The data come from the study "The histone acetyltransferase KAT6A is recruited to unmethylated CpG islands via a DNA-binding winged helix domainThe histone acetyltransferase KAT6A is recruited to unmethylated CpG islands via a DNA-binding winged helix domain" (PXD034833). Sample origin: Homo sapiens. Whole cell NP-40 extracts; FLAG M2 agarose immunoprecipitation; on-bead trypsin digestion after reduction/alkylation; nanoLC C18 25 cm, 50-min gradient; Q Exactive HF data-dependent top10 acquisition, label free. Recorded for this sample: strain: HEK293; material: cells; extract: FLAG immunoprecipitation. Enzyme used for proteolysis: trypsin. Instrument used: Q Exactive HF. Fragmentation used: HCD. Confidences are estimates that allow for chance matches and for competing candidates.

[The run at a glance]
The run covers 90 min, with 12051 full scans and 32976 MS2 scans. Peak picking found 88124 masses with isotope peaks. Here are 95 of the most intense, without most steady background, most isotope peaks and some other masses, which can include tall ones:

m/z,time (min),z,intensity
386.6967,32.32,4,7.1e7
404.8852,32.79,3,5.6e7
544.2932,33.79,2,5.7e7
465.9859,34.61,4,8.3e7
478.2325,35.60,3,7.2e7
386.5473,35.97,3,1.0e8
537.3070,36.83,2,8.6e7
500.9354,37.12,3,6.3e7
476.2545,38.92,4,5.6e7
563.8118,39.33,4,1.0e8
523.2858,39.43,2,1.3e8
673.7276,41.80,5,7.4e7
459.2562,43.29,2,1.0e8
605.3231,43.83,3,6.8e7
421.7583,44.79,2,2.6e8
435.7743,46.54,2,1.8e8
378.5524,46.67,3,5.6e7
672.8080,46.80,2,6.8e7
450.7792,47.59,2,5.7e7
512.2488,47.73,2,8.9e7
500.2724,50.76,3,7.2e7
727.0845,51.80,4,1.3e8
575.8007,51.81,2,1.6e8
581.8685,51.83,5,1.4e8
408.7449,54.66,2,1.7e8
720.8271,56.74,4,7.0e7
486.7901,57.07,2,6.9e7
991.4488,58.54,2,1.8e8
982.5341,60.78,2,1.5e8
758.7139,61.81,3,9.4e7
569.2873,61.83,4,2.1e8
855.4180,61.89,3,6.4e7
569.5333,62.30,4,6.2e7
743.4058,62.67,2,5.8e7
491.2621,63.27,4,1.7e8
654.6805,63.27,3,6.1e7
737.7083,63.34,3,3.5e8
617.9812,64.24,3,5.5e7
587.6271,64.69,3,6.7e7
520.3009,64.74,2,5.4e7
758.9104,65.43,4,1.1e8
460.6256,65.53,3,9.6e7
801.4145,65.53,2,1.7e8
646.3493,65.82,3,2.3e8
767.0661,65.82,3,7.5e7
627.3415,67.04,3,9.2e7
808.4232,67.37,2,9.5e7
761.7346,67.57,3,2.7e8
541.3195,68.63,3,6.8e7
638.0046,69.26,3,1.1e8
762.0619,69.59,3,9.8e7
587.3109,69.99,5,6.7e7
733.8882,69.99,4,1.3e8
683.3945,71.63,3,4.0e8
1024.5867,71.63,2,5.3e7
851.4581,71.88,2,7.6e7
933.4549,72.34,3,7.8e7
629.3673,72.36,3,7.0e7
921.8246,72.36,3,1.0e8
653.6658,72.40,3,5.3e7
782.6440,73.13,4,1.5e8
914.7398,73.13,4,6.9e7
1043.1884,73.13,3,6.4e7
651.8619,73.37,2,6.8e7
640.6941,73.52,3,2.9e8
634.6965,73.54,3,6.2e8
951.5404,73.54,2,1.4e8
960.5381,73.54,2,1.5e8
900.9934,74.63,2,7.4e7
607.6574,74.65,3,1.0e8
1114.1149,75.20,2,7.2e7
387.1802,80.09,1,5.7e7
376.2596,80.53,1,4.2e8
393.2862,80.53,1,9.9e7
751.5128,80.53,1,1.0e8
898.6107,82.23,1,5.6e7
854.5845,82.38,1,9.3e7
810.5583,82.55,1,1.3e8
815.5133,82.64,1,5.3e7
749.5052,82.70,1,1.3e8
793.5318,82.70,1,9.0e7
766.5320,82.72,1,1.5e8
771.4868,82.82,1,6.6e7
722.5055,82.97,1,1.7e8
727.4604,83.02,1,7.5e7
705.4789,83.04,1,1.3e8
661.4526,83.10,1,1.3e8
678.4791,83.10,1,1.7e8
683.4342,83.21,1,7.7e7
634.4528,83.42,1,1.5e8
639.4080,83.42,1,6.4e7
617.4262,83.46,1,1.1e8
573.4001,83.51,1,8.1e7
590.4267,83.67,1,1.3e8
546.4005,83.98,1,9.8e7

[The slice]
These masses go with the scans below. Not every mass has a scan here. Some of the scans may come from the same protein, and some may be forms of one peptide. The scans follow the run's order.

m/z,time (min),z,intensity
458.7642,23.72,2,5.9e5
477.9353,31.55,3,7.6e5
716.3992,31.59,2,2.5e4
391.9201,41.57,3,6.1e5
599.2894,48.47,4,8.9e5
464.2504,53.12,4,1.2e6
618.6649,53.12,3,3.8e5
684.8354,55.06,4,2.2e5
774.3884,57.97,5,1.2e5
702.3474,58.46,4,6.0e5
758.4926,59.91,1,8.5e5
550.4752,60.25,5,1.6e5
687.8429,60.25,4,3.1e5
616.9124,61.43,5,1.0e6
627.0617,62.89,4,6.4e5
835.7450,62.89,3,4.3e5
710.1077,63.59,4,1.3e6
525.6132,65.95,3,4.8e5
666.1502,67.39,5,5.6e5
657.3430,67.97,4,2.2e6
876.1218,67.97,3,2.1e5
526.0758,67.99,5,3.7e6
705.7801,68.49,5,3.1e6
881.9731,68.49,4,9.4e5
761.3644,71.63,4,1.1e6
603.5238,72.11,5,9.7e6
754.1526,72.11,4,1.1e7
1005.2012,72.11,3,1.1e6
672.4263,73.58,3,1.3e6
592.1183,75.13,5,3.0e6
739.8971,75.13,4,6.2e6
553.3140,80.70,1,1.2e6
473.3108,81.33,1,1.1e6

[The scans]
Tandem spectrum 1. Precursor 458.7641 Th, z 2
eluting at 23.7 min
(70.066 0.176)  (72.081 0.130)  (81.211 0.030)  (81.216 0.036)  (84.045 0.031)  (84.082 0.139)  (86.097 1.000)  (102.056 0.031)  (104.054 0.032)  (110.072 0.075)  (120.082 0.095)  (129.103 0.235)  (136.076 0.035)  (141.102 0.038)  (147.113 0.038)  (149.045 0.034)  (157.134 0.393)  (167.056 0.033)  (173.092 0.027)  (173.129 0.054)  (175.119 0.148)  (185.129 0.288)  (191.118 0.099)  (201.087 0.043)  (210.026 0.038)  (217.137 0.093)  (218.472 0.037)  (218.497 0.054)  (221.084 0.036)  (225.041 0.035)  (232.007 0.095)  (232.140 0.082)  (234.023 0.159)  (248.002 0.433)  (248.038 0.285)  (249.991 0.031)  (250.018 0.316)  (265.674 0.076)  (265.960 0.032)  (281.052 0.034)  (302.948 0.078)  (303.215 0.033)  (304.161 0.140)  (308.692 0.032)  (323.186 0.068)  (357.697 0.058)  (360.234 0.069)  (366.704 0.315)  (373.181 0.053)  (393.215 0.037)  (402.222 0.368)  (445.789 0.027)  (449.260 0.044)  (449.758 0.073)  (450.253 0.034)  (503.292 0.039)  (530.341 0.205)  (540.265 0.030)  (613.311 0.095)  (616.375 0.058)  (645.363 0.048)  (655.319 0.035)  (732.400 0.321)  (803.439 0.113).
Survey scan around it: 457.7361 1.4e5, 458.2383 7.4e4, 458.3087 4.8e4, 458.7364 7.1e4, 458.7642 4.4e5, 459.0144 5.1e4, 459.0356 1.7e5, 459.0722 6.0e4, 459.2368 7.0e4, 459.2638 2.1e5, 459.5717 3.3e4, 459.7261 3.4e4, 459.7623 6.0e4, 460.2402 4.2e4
Peak identities: 175.119 is y1, 232.140 is y2, 360.234 is y3, 530.341 is y5, 265.674 is y5^2, 645.363 is y6, 323.186 is y6^2, 732.400 is y7, 366.704 is y7^2, 803.439 is y8, 402.222 is y8^2, 185.129 is b2, 357.697 is y7-H2O^2, 393.215 is y8-H2O^2, 157.134 is a2, 449.758 is prec-H2O^2, 450.253 is prec-NH3^2, 84.082 is imm. K-NH3, 86.097 is imm. L/I
Suggested sequence: IASDGLKGR
Confidence in the match: secure

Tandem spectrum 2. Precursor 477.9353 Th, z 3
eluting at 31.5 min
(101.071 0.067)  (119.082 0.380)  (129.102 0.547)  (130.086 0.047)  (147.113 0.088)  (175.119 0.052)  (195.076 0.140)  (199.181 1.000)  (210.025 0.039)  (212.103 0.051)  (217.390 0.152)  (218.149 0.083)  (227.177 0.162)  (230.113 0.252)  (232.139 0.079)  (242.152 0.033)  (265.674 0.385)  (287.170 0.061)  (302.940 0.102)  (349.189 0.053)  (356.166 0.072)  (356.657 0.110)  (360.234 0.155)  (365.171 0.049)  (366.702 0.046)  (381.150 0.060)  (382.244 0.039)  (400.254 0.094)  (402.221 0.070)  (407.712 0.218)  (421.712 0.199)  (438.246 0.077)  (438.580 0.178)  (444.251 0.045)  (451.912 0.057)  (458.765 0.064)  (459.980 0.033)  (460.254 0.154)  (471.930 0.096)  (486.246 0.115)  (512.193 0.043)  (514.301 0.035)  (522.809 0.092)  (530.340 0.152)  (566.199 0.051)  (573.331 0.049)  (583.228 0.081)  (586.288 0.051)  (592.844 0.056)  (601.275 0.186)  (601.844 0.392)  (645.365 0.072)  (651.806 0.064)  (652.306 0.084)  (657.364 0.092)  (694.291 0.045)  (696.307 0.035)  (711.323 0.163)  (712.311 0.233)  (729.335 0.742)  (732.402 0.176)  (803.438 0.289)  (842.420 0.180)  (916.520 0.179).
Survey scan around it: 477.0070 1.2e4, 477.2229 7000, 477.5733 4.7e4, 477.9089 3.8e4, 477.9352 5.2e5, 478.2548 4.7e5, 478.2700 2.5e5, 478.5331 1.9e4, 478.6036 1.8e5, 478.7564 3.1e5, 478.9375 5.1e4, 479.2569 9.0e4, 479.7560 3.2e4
Relative to scan 1, this peptide measures about 515.27 Da heavier. The peaks in common include scan 1's y3, y5, y5^2, y6, y7, y7^2, y8 and y8^2.
Peak identities: 175.119 is y1, 232.139 is y2, 360.234 is y3, 530.340 is y5, 265.674 is y5^2, 645.365 is y6, 732.402 is y7, 366.702 is y7^2, 803.438 is y8, 402.221 is y8^2, 916.520 is y9, 458.765 is y9^2, 522.809 is y10^2, 573.331 is y11^2, 601.844 is y12^2, 444.251 is y13^3, 230.113 is b2, 514.301 is y10-NH3^2, 592.844 is y12-H2O^2, 657.364 is y13-NH3^2, 212.103 is b2-H2O, 471.930 is prec-H2O^3, 287.170 is internal-GTK, 400.254 is internal-GTKI, 101.071 is imm. Q
Suggested sequence: TQGTKIASDGLKGR
Confidence in the match: secure
Apparently also in the isolation window: LIQDHMAK [z=2] - 147.113 is y1, 218.149 is y2, 227.177 is b2, 349.189 is y3, 486.246 is y4, 601.275 is y5, 729.335 is y6, 842.420 is y7

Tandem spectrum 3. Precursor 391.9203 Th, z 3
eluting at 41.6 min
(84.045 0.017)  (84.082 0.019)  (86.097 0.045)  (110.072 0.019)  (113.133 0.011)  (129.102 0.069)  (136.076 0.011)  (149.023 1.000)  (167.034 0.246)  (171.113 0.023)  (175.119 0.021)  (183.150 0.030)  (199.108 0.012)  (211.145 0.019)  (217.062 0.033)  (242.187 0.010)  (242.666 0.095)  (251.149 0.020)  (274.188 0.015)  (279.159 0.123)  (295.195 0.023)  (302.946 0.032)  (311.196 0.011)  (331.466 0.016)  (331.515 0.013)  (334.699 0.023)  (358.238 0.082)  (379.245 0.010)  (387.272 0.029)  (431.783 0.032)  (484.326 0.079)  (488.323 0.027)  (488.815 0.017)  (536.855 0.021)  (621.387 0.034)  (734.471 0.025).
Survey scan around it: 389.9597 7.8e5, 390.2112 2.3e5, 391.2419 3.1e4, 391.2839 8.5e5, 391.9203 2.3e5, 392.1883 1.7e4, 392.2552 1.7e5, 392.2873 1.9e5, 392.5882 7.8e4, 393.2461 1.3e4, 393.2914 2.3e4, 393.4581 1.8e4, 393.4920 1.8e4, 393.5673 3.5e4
Peak identities: 175.119 is y1, 274.188 is y2, 387.272 is y3, 484.326 is y4, 242.666 is y4^2, 621.387 is y5, 311.196 is y5^2, 734.471 is y6, 431.783 is y7^2, 488.323 is y8^2, 536.855 is y9^2, 358.238 is y9^3, 199.108 is b2, 171.113 is a2, 379.245 is internal-KIH, 84.082 is imm. K-NH3, 86.097 is imm. L/I, 110.072 is imm. H
Suggested sequence: TPLKIHPLVR
Confidence in the match: secure

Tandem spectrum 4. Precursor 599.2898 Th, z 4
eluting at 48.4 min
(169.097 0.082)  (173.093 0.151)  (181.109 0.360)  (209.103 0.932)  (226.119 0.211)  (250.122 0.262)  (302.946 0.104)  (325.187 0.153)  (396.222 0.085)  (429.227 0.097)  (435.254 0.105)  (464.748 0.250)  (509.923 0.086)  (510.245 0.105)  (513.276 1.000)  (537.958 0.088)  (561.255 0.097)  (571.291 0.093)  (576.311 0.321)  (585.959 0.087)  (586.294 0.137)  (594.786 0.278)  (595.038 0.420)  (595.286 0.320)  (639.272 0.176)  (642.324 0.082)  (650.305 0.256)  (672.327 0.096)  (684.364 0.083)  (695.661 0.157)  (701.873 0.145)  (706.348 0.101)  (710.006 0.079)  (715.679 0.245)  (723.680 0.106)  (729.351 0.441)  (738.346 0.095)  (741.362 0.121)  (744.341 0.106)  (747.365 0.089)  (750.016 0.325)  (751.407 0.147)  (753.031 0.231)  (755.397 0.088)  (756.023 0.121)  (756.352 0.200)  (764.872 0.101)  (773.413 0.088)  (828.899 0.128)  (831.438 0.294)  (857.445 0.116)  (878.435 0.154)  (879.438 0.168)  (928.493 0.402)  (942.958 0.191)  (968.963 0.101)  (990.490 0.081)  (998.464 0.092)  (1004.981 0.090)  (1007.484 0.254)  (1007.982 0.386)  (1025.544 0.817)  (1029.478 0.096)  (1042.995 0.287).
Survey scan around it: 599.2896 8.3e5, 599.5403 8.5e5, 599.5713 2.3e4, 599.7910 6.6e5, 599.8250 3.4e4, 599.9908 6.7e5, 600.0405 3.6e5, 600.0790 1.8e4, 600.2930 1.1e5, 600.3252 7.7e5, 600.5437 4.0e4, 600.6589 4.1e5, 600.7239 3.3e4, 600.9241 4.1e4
Peak identities: 250.122 is y2, 435.254 is y8^2, 509.923 is y13^3, 828.899 is y14^2, 878.435 is y15^2, 585.959 is y15^3, 942.958 is y16^2, 1007.484 is y17^2, 1042.995 is y18^2, 695.661 is y18^3, 729.351 is y19^3, 753.031 is y20^3, 209.103 is b2, 639.272 is b6, 738.346 is b7, 561.255 is b14^3, 650.305 is b17^3, 715.679 is b19^3, 750.016 is b20^3, 181.109 is a2, 594.786 is prec-H2O^4, 595.038 is prec-NH3^4, 173.093 is internal-AT, 586.294 is y15^3+i, 595.286 is prec-NH3^4+i, 1007.982 is y17^2+i
Suggested sequence: HATAEEVEEEERDRIPGPVCK
Confidence in the match: secure

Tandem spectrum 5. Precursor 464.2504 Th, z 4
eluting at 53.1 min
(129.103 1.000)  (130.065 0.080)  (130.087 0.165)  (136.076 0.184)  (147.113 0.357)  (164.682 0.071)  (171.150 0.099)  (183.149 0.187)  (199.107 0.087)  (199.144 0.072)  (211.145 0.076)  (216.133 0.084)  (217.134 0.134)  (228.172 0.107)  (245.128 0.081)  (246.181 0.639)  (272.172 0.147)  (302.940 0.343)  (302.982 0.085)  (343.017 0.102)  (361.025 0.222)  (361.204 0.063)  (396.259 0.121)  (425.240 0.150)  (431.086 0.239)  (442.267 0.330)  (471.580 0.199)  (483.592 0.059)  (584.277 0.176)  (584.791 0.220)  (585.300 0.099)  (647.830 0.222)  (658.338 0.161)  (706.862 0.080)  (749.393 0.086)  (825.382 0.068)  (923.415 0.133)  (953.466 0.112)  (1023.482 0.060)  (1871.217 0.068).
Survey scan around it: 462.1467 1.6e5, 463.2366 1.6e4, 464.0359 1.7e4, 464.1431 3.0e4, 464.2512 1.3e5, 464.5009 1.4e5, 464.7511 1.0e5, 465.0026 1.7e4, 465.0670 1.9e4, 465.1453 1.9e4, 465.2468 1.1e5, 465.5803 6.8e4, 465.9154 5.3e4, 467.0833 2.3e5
Peak identities: 147.113 is y1, 246.181 is y2, 361.204 is y3, 825.382 is y6, 953.466 is y7, 658.338 is y10^2, 706.862 is y11^2, 471.580 is y11^3, 228.172 is b2, 442.267 is b4, 129.103 is y1-H2O, 130.087 is y1-NH3, 211.145 is b2-NH3, 425.240 is b4-NH3, 136.076 is imm. Y
Suggested sequence: KVVDPFSKKDWYDVK
Confidence in the match: secure

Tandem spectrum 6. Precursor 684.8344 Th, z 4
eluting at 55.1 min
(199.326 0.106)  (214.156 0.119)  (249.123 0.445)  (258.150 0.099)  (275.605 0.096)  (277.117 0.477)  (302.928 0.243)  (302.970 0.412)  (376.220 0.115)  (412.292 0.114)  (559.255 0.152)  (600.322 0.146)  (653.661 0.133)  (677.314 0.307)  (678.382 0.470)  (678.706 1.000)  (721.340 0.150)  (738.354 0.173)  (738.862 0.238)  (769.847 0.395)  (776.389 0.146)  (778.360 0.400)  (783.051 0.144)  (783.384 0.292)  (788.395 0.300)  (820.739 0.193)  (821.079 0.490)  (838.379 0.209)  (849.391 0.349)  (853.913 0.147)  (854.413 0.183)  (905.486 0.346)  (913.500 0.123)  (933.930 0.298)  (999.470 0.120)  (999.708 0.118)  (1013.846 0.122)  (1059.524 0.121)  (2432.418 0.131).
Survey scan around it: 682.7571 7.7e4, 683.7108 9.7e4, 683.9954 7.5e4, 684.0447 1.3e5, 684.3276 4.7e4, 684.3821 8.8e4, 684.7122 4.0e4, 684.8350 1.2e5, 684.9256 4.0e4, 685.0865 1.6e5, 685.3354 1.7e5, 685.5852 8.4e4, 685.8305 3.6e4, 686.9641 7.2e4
Peak identities: 376.220 is y4, 677.314 is y7, 778.360 is y8, 849.391 is y9, 769.847 is y17^2, 838.379 is y18^2, 559.255 is y18^3, 721.340 is y22^3, 783.051 is y24^3, 820.739 is y25^3, 277.117 is b2, 653.661 is b19^3, 249.123 is a2, 412.292 is internal-LGKL, 783.384 is y24^3+i, 821.079 is y25^3+i
Suggested sequence: FELGKLMELHGEGSSSGKATGDETGAK
Confidence in the match: probable

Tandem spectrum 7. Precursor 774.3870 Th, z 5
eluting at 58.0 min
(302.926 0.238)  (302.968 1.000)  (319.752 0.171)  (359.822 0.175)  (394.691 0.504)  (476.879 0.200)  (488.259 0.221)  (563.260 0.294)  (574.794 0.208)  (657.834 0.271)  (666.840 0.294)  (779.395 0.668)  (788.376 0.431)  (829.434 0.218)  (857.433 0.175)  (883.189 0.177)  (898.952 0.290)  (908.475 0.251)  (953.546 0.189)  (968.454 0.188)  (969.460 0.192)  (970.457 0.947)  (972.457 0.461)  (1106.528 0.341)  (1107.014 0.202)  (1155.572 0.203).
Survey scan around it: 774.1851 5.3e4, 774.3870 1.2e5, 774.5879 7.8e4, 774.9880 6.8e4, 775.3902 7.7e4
Peak identities: 563.260 is y5, 788.376 is y7, 394.691 is y7^2, 972.457 is y9, 970.457 is y18^2, 1155.572 is y22^2, 574.794 is b11^2, 666.840 is b13^2, 779.395 is b15^2, 857.433 is b17^2, 657.834 is b13-H2O^2, 898.952 is b18-H2O^2
Suggested sequence: KMSLGGGRPYTPSPQVGTIPERPGWSGTPSPQGAEMR at M+1
Confidence in the match: uncertain

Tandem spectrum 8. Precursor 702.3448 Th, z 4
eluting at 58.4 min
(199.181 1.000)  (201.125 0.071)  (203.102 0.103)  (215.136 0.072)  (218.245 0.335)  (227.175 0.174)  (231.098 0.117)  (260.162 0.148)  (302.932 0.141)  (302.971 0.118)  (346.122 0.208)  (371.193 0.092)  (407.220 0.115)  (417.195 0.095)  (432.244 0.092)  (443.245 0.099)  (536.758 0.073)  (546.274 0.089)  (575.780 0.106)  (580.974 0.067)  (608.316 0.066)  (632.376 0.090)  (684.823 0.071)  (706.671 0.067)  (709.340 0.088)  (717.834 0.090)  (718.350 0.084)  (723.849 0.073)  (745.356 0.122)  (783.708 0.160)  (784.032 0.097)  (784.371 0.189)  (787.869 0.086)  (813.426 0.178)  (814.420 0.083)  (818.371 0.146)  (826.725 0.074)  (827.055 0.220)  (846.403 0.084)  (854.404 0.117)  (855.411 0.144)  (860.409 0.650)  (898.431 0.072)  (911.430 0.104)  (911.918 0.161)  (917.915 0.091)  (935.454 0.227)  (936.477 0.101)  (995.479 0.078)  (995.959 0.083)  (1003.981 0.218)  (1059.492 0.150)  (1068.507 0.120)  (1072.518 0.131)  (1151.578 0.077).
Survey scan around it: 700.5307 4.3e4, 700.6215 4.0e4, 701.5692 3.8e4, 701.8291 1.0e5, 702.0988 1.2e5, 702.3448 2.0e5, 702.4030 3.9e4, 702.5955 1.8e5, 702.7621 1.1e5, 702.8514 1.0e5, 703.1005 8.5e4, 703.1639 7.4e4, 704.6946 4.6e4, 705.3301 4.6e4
Peak identities: 632.376 is y5, 935.454 is y8, 1072.518 is y9, 536.758 is y9^2, 717.834 is y12^2, 854.404 is y14^2, 911.430 is y15^2, 1003.981 is y17^2, 1068.507 is y18^2, 784.032 is y20^3, 827.055 is y21^3, 898.431 is y23^3, 227.175 is b2, 709.340 is y12-NH3^2, 995.479 is y17-NH3^2, 1059.492 is y18-H2O^2, 199.181 is a2, 346.122 is internal-TED, 784.371 is y20^3+i
Suggested sequence: LITEDVQ(deam)GKNC(cam)LTNFHGMDLTRDK
Confidence in the match: uncertain
Next best: LITEDVQGKNC(cam)LTNFHGMDLTRDK at M+1 (outside chance); LITEDVQGKN(deam)C(cam)LTNFHGMDLTRDK (outside chance)

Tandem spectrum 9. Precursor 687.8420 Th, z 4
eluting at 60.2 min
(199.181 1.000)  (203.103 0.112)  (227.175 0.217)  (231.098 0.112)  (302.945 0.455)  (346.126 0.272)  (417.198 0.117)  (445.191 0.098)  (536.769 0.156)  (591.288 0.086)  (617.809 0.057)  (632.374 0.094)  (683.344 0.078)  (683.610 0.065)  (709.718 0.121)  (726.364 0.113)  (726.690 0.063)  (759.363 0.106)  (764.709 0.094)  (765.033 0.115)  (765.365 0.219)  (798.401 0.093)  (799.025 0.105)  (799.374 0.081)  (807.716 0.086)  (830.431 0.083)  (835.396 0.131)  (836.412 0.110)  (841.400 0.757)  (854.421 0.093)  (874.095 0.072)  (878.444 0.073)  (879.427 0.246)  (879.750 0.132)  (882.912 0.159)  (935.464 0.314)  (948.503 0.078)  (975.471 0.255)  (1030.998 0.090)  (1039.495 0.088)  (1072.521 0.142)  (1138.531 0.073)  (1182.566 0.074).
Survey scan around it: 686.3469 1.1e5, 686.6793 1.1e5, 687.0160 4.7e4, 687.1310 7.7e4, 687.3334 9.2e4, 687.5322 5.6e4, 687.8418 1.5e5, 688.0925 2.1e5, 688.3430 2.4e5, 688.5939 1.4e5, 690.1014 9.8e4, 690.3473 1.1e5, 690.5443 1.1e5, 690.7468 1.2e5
Peak identities: 632.374 is y5, 878.444 is y7, 935.464 is y8, 1072.521 is y9, 536.769 is y9^2, 882.912 is y15^2, 975.471 is y17^2, 1039.495 is y18^2, 726.364 is y19^3, 764.709 is y20^3, 807.716 is y21^3, 841.400 is y22^3, 227.175 is b2, 1030.998 is y18-NH3^2, 199.181 is a2, 683.344 is prec-H2O^4, 203.103 is internal-TE-CO, 231.098 is internal-TE, 346.126 is internal-TED, 445.191 is internal-TEDV
Suggested sequence: LITEDVQGKNCLTNFHGMDLTRDK
Confidence in the match: probable

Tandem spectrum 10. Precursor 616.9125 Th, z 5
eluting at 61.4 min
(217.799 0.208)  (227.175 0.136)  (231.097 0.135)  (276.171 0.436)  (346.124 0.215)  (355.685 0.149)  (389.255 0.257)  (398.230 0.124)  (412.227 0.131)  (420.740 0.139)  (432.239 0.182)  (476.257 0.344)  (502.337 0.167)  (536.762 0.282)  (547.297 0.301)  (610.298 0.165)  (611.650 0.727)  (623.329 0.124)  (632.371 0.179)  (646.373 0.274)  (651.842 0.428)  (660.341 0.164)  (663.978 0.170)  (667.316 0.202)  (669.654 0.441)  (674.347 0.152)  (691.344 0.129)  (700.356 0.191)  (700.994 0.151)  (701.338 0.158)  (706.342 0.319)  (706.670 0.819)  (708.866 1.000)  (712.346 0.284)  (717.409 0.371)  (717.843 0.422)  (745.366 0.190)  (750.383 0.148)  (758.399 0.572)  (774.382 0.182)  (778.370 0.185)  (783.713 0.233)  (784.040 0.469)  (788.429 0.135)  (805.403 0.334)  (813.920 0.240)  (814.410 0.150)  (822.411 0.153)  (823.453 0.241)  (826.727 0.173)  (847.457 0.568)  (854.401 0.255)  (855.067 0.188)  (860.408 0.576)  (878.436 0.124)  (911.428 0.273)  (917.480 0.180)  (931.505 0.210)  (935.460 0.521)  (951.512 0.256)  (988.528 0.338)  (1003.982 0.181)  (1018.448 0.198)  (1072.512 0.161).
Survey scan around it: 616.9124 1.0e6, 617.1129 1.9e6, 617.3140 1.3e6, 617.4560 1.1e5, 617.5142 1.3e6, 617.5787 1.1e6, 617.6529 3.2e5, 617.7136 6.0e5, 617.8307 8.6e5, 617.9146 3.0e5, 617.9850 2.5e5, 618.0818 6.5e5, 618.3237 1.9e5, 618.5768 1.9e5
Compared with scan 9, this peptide measures about 332.19 Da heavier. The peaks in common include that scan's y5, y7, y8, y9 and y9^2.
Peak identities: 632.371 is y5, 878.436 is y7, 935.460 is y8, 1072.512 is y9, 536.762 is y9^2, 610.298 is y10^2, 667.316 is y11^2, 717.843 is y12^2, 774.382 is y13^2, 854.401 is y14^2, 911.428 is y15^2, 1003.982 is y17^2, 669.654 is y17^3, 712.346 is y18^3, 745.366 is y19^3, 783.713 is y20^3, 826.727 is y21^3, 860.408 is y22^3, 276.171 is b2, 389.255 is b3, 502.337 is b4, 847.457 is b7, 346.124 is internal-TED
Suggested sequence: FKLITEDVQGKNC(cam)LTNFHGMDLTRDK
Confidence in the match: secure

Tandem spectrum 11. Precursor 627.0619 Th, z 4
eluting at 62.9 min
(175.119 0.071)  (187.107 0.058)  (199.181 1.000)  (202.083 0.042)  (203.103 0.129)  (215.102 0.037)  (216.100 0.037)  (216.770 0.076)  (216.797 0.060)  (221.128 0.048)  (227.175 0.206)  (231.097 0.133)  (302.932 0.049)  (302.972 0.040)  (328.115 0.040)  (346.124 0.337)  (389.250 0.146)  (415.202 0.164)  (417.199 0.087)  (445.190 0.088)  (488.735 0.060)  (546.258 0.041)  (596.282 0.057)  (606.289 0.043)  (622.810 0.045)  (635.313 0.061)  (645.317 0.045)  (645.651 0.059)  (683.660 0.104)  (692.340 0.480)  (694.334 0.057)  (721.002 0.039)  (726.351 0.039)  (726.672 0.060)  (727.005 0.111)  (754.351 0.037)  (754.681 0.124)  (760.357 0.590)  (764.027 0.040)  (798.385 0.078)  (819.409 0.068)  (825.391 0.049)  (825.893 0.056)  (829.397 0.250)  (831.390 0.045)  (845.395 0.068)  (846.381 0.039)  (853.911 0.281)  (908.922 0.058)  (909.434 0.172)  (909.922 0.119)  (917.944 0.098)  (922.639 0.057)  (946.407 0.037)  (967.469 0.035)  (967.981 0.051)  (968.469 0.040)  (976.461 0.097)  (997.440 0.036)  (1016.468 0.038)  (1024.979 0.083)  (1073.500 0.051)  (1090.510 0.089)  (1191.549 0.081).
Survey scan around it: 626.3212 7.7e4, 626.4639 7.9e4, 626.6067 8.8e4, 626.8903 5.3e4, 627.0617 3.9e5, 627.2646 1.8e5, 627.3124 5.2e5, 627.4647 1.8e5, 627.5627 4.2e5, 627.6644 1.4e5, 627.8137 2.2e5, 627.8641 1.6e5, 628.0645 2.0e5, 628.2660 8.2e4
Against scan 9, this peptide measures about 243.12 Da lighter. Recurring here: that scan's b2. Moved by the same mass, divided by the ion's charge: that scan's y5 to 389.250 (y3 here), y7 to 635.313 (y5 here), y8 to 692.340 (y6 here), y9 to 829.397 (y7 here), y9^2 to 415.202 (y7^2 here).
Peak identities: 175.119 is y1, 389.250 is y3, 635.313 is y5, 692.340 is y6, 829.397 is y7, 415.202 is y7^2, 976.461 is y8, 488.735 is y8^2, 1090.510 is y9, 1191.549 is y10, 596.282 is y10^2, 825.391 is y14^2, 853.911 is y15^2, 917.944 is y16^2, 967.469 is y17^2, 645.317 is y17^3, 1024.979 is y18^2, 683.660 is y18^3, 726.672 is y19^3, 760.357 is y20^3, 227.175 is b2, 845.395 is y15-NH3^2, 908.922 is y16-H2O^2, 909.434 is y16-NH3^2, 1016.468 is y18-NH3^2, 199.181 is a2, 622.810 is prec-NH3^4, 187.107 is internal-DV-CO, 203.103 is internal-TE-CO, 215.102 is internal-DV, 231.097 is internal-TE, 328.115 is internal-TED-H2O, 346.124 is internal-TED, 445.190 is internal-TEDV, 645.651 is y17^3+i, 727.005 is y19^3+i, 825.893 is y14^2+i
Suggested sequence: LITEDVQGKNCLTNFHGMDLTR
Confidence in the match: secure

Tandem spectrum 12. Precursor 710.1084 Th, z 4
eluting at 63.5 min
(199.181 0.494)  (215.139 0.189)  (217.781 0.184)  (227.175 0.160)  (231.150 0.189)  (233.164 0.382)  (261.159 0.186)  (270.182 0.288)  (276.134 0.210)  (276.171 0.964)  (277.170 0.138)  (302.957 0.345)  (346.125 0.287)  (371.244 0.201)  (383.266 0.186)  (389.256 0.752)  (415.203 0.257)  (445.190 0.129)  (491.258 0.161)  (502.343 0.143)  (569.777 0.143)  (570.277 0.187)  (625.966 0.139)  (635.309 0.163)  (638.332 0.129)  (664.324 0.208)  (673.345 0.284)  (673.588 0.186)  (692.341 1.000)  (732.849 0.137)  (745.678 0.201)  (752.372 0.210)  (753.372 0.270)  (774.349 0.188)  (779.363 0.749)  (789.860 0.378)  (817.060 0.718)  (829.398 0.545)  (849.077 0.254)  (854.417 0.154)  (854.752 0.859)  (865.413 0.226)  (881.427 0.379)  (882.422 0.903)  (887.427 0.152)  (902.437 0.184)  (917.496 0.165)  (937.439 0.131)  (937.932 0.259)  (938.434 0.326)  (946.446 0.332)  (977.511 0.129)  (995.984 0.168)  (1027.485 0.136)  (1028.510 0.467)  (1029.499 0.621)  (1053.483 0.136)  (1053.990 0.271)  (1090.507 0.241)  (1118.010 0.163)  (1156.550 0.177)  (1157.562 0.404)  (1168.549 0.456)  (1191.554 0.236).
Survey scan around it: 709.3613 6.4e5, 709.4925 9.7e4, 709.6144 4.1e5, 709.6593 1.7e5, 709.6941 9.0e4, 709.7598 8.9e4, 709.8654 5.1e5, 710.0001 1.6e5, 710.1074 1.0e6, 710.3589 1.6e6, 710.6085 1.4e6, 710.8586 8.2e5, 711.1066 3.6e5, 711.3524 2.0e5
Against scan 10, this peptide measures about 243.12 Da lighter. The peaks in common include that scan's b2, b3 and b4. Moved by the same mass, divided by the ion's charge: scan 10's y7 to 635.309 (y5 here), y8 to 692.341 (y6 here), y9 to 829.398 (y7 here), y9^2 to 415.203 (y7^2 here), y14^2 to 732.849 (y12^2 here).
Peak identities: 635.309 is y5, 692.341 is y6, 829.398 is y7, 415.203 is y7^2, 1090.507 is y9, 1191.554 is y10, 732.849 is y12^2, 789.860 is y13^2, 882.422 is y15^2, 946.446 is y16^2, 995.984 is y17^2, 664.324 is y17^3, 1053.483 is y18^2, 1118.010 is y19^2, 745.678 is y19^3, 1168.549 is y20^2, 779.363 is y20^3, 276.171 is b2, 389.256 is b3, 502.343 is b4, 817.060 is b21^3, 854.752 is b22^3, 937.439 is y16-H2O^2, 937.932 is y16-NH3^2, 371.244 is b3-H2O, 199.181 is internal-LI-CO, 215.139 is internal-IT, 227.175 is internal-LI, 346.125 is internal-TED, 445.190 is internal-TEDV, 938.434 is y16-NH3^2+i, 1053.990 is y18^2+i
Suggested sequence: FKLITEDVQGKNC(cam)LTNFHGMDLTR
Confidence in the match: secure

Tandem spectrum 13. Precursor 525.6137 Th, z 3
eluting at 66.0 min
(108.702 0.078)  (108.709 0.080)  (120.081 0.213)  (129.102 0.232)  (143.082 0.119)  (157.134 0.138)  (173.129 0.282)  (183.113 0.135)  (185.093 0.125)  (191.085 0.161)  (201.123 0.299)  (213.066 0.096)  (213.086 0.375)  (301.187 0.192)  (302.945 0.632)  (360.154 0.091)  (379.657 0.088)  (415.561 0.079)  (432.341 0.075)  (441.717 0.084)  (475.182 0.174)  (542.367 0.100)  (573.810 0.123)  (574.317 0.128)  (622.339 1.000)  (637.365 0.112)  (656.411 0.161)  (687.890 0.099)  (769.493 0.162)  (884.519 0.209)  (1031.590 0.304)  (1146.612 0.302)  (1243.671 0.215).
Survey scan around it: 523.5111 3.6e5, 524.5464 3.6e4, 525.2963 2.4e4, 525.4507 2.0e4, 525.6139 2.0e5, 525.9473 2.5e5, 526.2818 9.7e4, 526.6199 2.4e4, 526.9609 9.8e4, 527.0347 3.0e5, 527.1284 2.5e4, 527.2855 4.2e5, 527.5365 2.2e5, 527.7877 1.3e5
Peak identities: 301.187 is y3, 542.367 is y5, 656.411 is y6, 769.493 is y7, 884.519 is y8, 1031.590 is y9, 1146.612 is y10, 573.810 is y10^2, 1243.671 is y11, 622.339 is y11^2, 201.123 is b2, 129.102 is y1-H2O, 183.113 is b2-H2O, 173.129 is a2, 185.093 is internal-PD-CO, 213.086 is internal-PD, 360.154 is internal-PDF, 475.182 is internal-PDFD, 120.081 is imm. F, 574.317 is y10^2+i
Suggested sequence: ISMPDFDLNLKGPK
Confidence in the match: secure

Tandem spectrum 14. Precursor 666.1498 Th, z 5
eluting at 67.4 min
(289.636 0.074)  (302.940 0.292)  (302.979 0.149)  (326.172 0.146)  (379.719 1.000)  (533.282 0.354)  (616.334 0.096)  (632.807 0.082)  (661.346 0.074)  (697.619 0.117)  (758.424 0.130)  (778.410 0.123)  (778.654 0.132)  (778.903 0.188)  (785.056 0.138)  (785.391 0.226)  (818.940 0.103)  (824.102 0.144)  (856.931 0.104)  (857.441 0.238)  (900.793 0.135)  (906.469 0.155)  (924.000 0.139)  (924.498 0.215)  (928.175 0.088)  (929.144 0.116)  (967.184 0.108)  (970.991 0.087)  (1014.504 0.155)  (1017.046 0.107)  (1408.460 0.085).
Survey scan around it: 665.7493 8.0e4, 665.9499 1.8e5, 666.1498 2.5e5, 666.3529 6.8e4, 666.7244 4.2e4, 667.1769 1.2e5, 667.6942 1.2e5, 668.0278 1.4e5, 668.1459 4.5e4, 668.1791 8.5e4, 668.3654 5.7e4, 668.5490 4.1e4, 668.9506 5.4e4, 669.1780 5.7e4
Peak identities: 533.282 is y5, 758.424 is y7, 379.719 is y7^2, 818.940 is y16^2, 924.000 is y18^2, 616.334 is y18^3, 824.102 is y24^3, 929.144 is y27^3, 326.172 is internal-LPD, 924.498 is y18^2+i
Suggested sequence: TLPDLSEVGPFHGQPLGPGLRPGEDPKGPFGR at M+2
Confidence in the match: uncertain

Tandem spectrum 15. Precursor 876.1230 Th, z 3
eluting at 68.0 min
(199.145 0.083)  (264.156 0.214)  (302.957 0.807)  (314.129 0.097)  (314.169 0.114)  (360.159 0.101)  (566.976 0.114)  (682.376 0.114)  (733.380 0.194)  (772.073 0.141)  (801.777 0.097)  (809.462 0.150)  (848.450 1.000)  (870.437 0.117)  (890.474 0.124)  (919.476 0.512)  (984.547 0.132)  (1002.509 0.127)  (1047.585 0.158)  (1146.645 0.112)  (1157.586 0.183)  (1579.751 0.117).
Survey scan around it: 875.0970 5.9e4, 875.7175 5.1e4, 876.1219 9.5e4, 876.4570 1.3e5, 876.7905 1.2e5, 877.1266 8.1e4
Peak identities: 848.450 is y7, 919.476 is y8, 1047.585 is y9, 1146.645 is y10, 199.145 is b2, 314.169 is b3, 1579.751 is b13, 870.437 is prec-NH3^3, 360.159 is internal-DPF
Suggested sequence: VVDPFSKKDWYDVKAPAMFNIR
Confidence in the match: probable

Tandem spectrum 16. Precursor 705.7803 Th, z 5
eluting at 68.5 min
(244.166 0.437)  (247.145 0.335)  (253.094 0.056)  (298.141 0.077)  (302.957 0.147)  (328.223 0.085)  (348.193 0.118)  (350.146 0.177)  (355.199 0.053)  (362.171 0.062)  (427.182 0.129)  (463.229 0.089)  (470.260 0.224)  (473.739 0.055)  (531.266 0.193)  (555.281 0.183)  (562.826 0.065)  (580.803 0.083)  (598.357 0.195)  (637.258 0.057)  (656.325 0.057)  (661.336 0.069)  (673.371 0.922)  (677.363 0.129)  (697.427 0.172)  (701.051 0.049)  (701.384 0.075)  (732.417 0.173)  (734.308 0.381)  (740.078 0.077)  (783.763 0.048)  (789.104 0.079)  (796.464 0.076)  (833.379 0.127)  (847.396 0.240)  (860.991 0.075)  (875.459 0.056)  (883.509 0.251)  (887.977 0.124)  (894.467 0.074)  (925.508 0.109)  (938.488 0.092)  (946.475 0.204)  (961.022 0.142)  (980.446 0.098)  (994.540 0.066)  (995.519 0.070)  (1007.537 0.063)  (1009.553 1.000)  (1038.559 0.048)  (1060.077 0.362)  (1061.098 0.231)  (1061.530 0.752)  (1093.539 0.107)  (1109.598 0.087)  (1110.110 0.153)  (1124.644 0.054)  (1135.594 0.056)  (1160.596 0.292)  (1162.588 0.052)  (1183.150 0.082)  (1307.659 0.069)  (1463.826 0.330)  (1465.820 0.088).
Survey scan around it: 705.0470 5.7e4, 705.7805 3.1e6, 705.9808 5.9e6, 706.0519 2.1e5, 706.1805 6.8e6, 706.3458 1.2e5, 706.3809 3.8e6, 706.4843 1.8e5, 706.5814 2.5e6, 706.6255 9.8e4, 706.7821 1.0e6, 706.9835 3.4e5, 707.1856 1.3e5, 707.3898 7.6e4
Peak identities: 244.166 is y2, 470.260 is y4, 598.357 is y5, 697.427 is y6, 883.509 is y7, 1124.644 is y9, 562.826 is y9^2, 1463.826 is y12, 732.417 is y12^2, 796.464 is y13^2, 860.991 is y14^2, 925.508 is y15^2, 961.022 is y16^2, 1009.553 is y17^2, 673.371 is y17^3, 1060.077 is y18^2, 1109.598 is y19^2, 740.078 is y19^3, 1183.150 is y20^2, 789.104 is y20^3, 328.223 is b3, 677.363 is b6, 875.459 is b8, 1061.530 is b10, 531.266 is b10^2, 1160.596 is b11, 580.803 is b11^2, 1307.659 is b12, 355.199 is y3-H2O, 994.540 is y8-NH3, 247.145 is internal-VF, 253.094 is internal-HD, 298.141 is internal-PAE, 348.193 is internal-FVT, 350.146 is internal-PHD, 362.171 is internal-DVF, 427.182 is internal-PAEE, 463.229 is internal-LPHD, 555.281 is internal-PAEEK
Suggested sequence: TLLPHDPTADVFVTPAEEKPIEIQWVKPEPK
Confidence in the match: secure

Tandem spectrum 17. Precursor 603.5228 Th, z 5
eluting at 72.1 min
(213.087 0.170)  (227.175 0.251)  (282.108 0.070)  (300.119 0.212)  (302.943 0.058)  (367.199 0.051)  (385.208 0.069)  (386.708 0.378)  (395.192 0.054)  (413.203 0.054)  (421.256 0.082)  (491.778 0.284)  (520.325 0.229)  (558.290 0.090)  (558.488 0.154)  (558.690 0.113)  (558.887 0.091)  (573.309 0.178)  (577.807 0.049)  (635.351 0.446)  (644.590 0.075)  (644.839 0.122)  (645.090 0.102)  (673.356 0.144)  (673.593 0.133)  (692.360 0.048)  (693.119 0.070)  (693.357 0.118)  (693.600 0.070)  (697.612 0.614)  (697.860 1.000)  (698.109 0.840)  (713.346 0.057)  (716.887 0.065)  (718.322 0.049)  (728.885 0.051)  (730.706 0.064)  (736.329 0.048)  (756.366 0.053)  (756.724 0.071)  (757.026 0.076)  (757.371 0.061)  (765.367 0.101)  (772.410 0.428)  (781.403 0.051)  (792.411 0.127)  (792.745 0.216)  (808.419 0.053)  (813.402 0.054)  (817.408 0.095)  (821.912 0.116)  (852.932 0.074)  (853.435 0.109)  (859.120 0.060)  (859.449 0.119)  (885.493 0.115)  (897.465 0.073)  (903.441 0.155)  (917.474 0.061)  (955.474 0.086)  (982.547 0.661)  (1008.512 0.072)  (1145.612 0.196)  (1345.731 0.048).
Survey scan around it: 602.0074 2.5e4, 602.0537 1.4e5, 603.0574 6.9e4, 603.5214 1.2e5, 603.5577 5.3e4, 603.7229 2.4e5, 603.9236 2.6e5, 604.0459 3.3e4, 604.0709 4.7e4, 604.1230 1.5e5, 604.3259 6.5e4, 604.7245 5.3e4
Peak identities: 421.256 is y3, 520.325 is y4, 635.351 is y5, 772.410 is y6, 386.708 is y6^2, 885.493 is y7, 982.547 is y8, 491.778 is y8^2, 1145.612 is y9, 573.309 is y9^2, 1345.731 is y11, 817.408 is y13^2, 852.932 is y14^2, 692.360 is y17^3, 730.706 is y18^3, 792.411 is y20^3, 859.120 is y22^3, 897.465 is y23^3, 558.290 is y24^5, 227.175 is b2, 728.885 is y12-NH3^2, 213.087 is internal-PD, 282.108 is internal-PDS-H2O, 300.119 is internal-PDS, 413.203 is internal-IPDS, 558.488 is y24^5+i, 558.690 is y24^5+2i, 558.887 is y24^5+3i, 792.745 is y20^3+i, 853.435 is y14^2+i, 859.449 is y22^3+i
Suggested sequence: LIPDSIGKDIEKAC(cam)QSIYPLHDVFVR
Confidence in the match: secure

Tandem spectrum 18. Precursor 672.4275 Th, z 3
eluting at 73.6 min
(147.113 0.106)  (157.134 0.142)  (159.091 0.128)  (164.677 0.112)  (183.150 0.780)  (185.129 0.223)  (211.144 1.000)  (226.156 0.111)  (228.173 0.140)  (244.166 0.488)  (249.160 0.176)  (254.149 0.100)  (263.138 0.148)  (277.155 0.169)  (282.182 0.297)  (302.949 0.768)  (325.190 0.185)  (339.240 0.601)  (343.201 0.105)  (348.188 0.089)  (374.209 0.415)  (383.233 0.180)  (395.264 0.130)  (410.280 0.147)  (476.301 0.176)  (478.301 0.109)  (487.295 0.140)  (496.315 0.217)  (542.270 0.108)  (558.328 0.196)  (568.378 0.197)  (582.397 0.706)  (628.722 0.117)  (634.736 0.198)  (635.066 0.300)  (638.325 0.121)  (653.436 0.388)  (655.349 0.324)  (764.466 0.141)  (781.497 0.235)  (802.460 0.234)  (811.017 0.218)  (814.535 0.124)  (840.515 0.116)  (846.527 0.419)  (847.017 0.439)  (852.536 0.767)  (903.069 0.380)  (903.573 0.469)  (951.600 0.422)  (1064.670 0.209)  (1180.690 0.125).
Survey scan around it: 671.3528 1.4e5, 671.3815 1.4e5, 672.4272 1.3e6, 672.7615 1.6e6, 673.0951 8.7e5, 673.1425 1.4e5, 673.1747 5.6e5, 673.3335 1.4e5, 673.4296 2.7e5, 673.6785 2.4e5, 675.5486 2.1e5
Peak identities: 147.113 is y1, 244.166 is y2, 582.397 is y5, 653.436 is y6, 781.497 is y7, 852.536 is y8, 811.017 is y15^2, 846.527 is y16^2, 903.069 is y17^2, 634.736 is y18^3, 211.144 is b2, 395.264 is b4, 496.315 is b5, 951.600 is b9, 476.301 is b9^2, 1064.670 is b10, 226.156 is y2-H2O, 764.466 is y7-NH3, 478.301 is b5-H2O, 183.150 is a2, 157.134 is internal-LA-CO, 185.129 is internal-LA, 228.173 is internal-VK, 282.182 is internal-PLA, 339.240 is internal-PLK, 343.201 is internal-VKD, 383.233 is internal-PLAT, 410.280 is internal-APLK, 635.066 is y18^3+i, 903.573 is y17^2+i
Suggested sequence: LPLATIVKDLVAQAPLKPK
Confidence in the match: secure

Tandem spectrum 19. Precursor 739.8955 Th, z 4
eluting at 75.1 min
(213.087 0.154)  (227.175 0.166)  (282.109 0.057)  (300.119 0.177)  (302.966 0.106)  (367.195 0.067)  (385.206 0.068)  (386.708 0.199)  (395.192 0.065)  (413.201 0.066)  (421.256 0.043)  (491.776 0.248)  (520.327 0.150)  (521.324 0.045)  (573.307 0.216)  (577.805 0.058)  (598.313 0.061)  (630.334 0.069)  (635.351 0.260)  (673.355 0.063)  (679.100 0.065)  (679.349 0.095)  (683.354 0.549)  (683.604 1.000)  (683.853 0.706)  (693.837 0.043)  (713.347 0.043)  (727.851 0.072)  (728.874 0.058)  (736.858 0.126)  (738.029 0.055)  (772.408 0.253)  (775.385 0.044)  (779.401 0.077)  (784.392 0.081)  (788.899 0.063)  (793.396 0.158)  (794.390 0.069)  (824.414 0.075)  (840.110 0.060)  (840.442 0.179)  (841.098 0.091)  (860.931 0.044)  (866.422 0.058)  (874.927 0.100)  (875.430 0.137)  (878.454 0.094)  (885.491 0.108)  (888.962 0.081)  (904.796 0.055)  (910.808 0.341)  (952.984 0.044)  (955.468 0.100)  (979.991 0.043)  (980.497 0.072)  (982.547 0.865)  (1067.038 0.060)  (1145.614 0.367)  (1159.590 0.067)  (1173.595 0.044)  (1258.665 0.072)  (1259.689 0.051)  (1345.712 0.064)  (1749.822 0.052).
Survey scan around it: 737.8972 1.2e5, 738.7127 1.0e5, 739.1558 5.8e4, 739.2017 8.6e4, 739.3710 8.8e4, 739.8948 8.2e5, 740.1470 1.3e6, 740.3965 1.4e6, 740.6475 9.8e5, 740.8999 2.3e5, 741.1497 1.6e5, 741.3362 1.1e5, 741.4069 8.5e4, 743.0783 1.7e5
Against scan 17, the neutral mass is about 57.02 Da lighter. Recurring here: that scan's y6, y6^2, y7, y8, y8^2, y9, y9^2 and y11. Moved by the same mass, divided by the ion's charge: that scan's y13^2 to 788.899, y14^2 to 824.414, y22^3 to 840.110, y23^3 to 878.454.
Peak identities: 421.256 is y3, 520.327 is y4, 635.351 is y5, 772.408 is y6, 386.708 is y6^2, 885.491 is y7, 982.547 is y8, 491.776 is y8^2, 1145.614 is y9, 573.307 is y9^2, 1345.712 is y11, 673.355 is y11^2, 788.899 is y13^2, 824.414 is y14^2, 952.984 is y16^2, 1067.038 is y18^2, 1159.590 is y20^2, 840.110 is y22^3, 878.454 is y23^3, 910.808 is y24^3, 683.354 is y24^4, 227.175 is b2, 728.874 is y12-NH3^2, 213.087 is internal-PD, 282.109 is internal-PDS-H2O, 300.119 is internal-PDS, 413.201 is internal-IPDS, 683.604 is y24^4+i, 683.853 is y24^4+2i
Suggested sequence: LIPDSIGKDIEKACQSIYPLHDVFVR
Confidence in the match: secure

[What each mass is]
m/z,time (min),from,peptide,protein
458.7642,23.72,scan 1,IASDGLKGR,RPS3A
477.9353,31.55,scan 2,TQGTKIASDGLKGR,RPS3A
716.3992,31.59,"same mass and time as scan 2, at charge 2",TQGTKIASDGLKGR,RPS3A
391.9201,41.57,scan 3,TPLKIHPLVR,MTA2
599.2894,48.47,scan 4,HATAEEVEEEERDRIPGPVCK,BRIX1
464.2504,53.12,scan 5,KVVDPFSKKDWYDVK,RPS3A
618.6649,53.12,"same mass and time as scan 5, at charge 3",KVVDPFSKKDWYDVK,RPS3A
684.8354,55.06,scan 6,FELGKLMELHGEGSSSGKATGDETGAK,RPS3A
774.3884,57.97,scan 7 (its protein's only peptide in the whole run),KMSLGGGRPYTPSPQVGTIPERPGWSGTPSPQGAEMR at M+1 (uncertain),"ULK1, if the peptide is right (rests on one peptide)"
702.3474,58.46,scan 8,LITEDVQ(deam)GKNC(cam)LTNFHGMDLTRDK (modification uncertain),RPS3A
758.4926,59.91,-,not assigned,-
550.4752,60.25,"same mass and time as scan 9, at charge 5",LITEDVQGKNCLTNFHGMDLTRDK,RPS3A
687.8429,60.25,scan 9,LITEDVQGKNCLTNFHGMDLTRDK,RPS3A
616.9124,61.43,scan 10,FKLITEDVQGKNC(cam)LTNFHGMDLTRDK,RPS3A
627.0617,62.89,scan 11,LITEDVQGKNCLTNFHGMDLTR,RPS3A
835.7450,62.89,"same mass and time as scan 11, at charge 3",LITEDVQGKNCLTNFHGMDLTR,RPS3A
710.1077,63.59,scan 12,FKLITEDVQGKNC(cam)LTNFHGMDLTR,RPS3A
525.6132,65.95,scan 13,ISMPDFDLNLKGPK,AHNAK
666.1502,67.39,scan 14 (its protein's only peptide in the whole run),TLPDLSEVGPFHGQPLGPGLRPGEDPKGPFGR at M+2 (uncertain),"ULK1, if the peptide is right (rests on one peptide)"
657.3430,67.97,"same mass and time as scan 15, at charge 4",VVDPFSKKDWYDVKAPAMFNIR,RPS3A
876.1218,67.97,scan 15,VVDPFSKKDWYDVKAPAMFNIR,RPS3A
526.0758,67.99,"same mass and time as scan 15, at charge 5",VVDPFSKKDWYDVKAPAMFNIR,RPS3A
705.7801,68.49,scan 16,TLLPHDPTADVFVTPAEEKPIEIQWVKPEPK,BRIX1
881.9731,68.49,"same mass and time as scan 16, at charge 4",TLLPHDPTADVFVTPAEEKPIEIQWVKPEPK,BRIX1
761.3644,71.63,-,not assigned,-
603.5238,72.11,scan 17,LIPDSIGKDIEKAC(cam)QSIYPLHDVFVR,RPS3A
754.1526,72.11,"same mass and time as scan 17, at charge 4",LIPDSIGKDIEKAC(cam)QSIYPLHDVFVR,RPS3A
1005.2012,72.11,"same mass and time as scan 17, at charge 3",LIPDSIGKDIEKAC(cam)QSIYPLHDVFVR,RPS3A
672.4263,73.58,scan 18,LPLATIVKDLVAQAPLKPK,MTA2
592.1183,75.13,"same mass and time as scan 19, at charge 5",LIPDSIGKDIEKACQSIYPLHDVFVR,RPS3A
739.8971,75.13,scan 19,LIPDSIGKDIEKACQSIYPLHDVFVR,RPS3A
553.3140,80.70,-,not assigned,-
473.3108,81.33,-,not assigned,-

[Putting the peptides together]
- Scans 1, 2, 5, 6, 8, 9, 10, 11, 12, 15, 17 and 19: 10 peptides of Small ribosomal subunit protein eS1 (RPS3A, P61247). These scans cover residues 20-42, 52-65, 84-109, 188-213 and 223-249 of its 264 residues.
- Scans 3 and 18: 2 peptides of Metastasis-associated protein MTA2 (MTA2, O94776). These scans cover residues 505-533 of its 668 residues.
- Scans 4 and 16: 2 peptides of Ribosome biogenesis protein BRX1 homolog (BRIX1, Q8TDN6). These scans cover residues 33-53 and 296-326 of its 353 residues.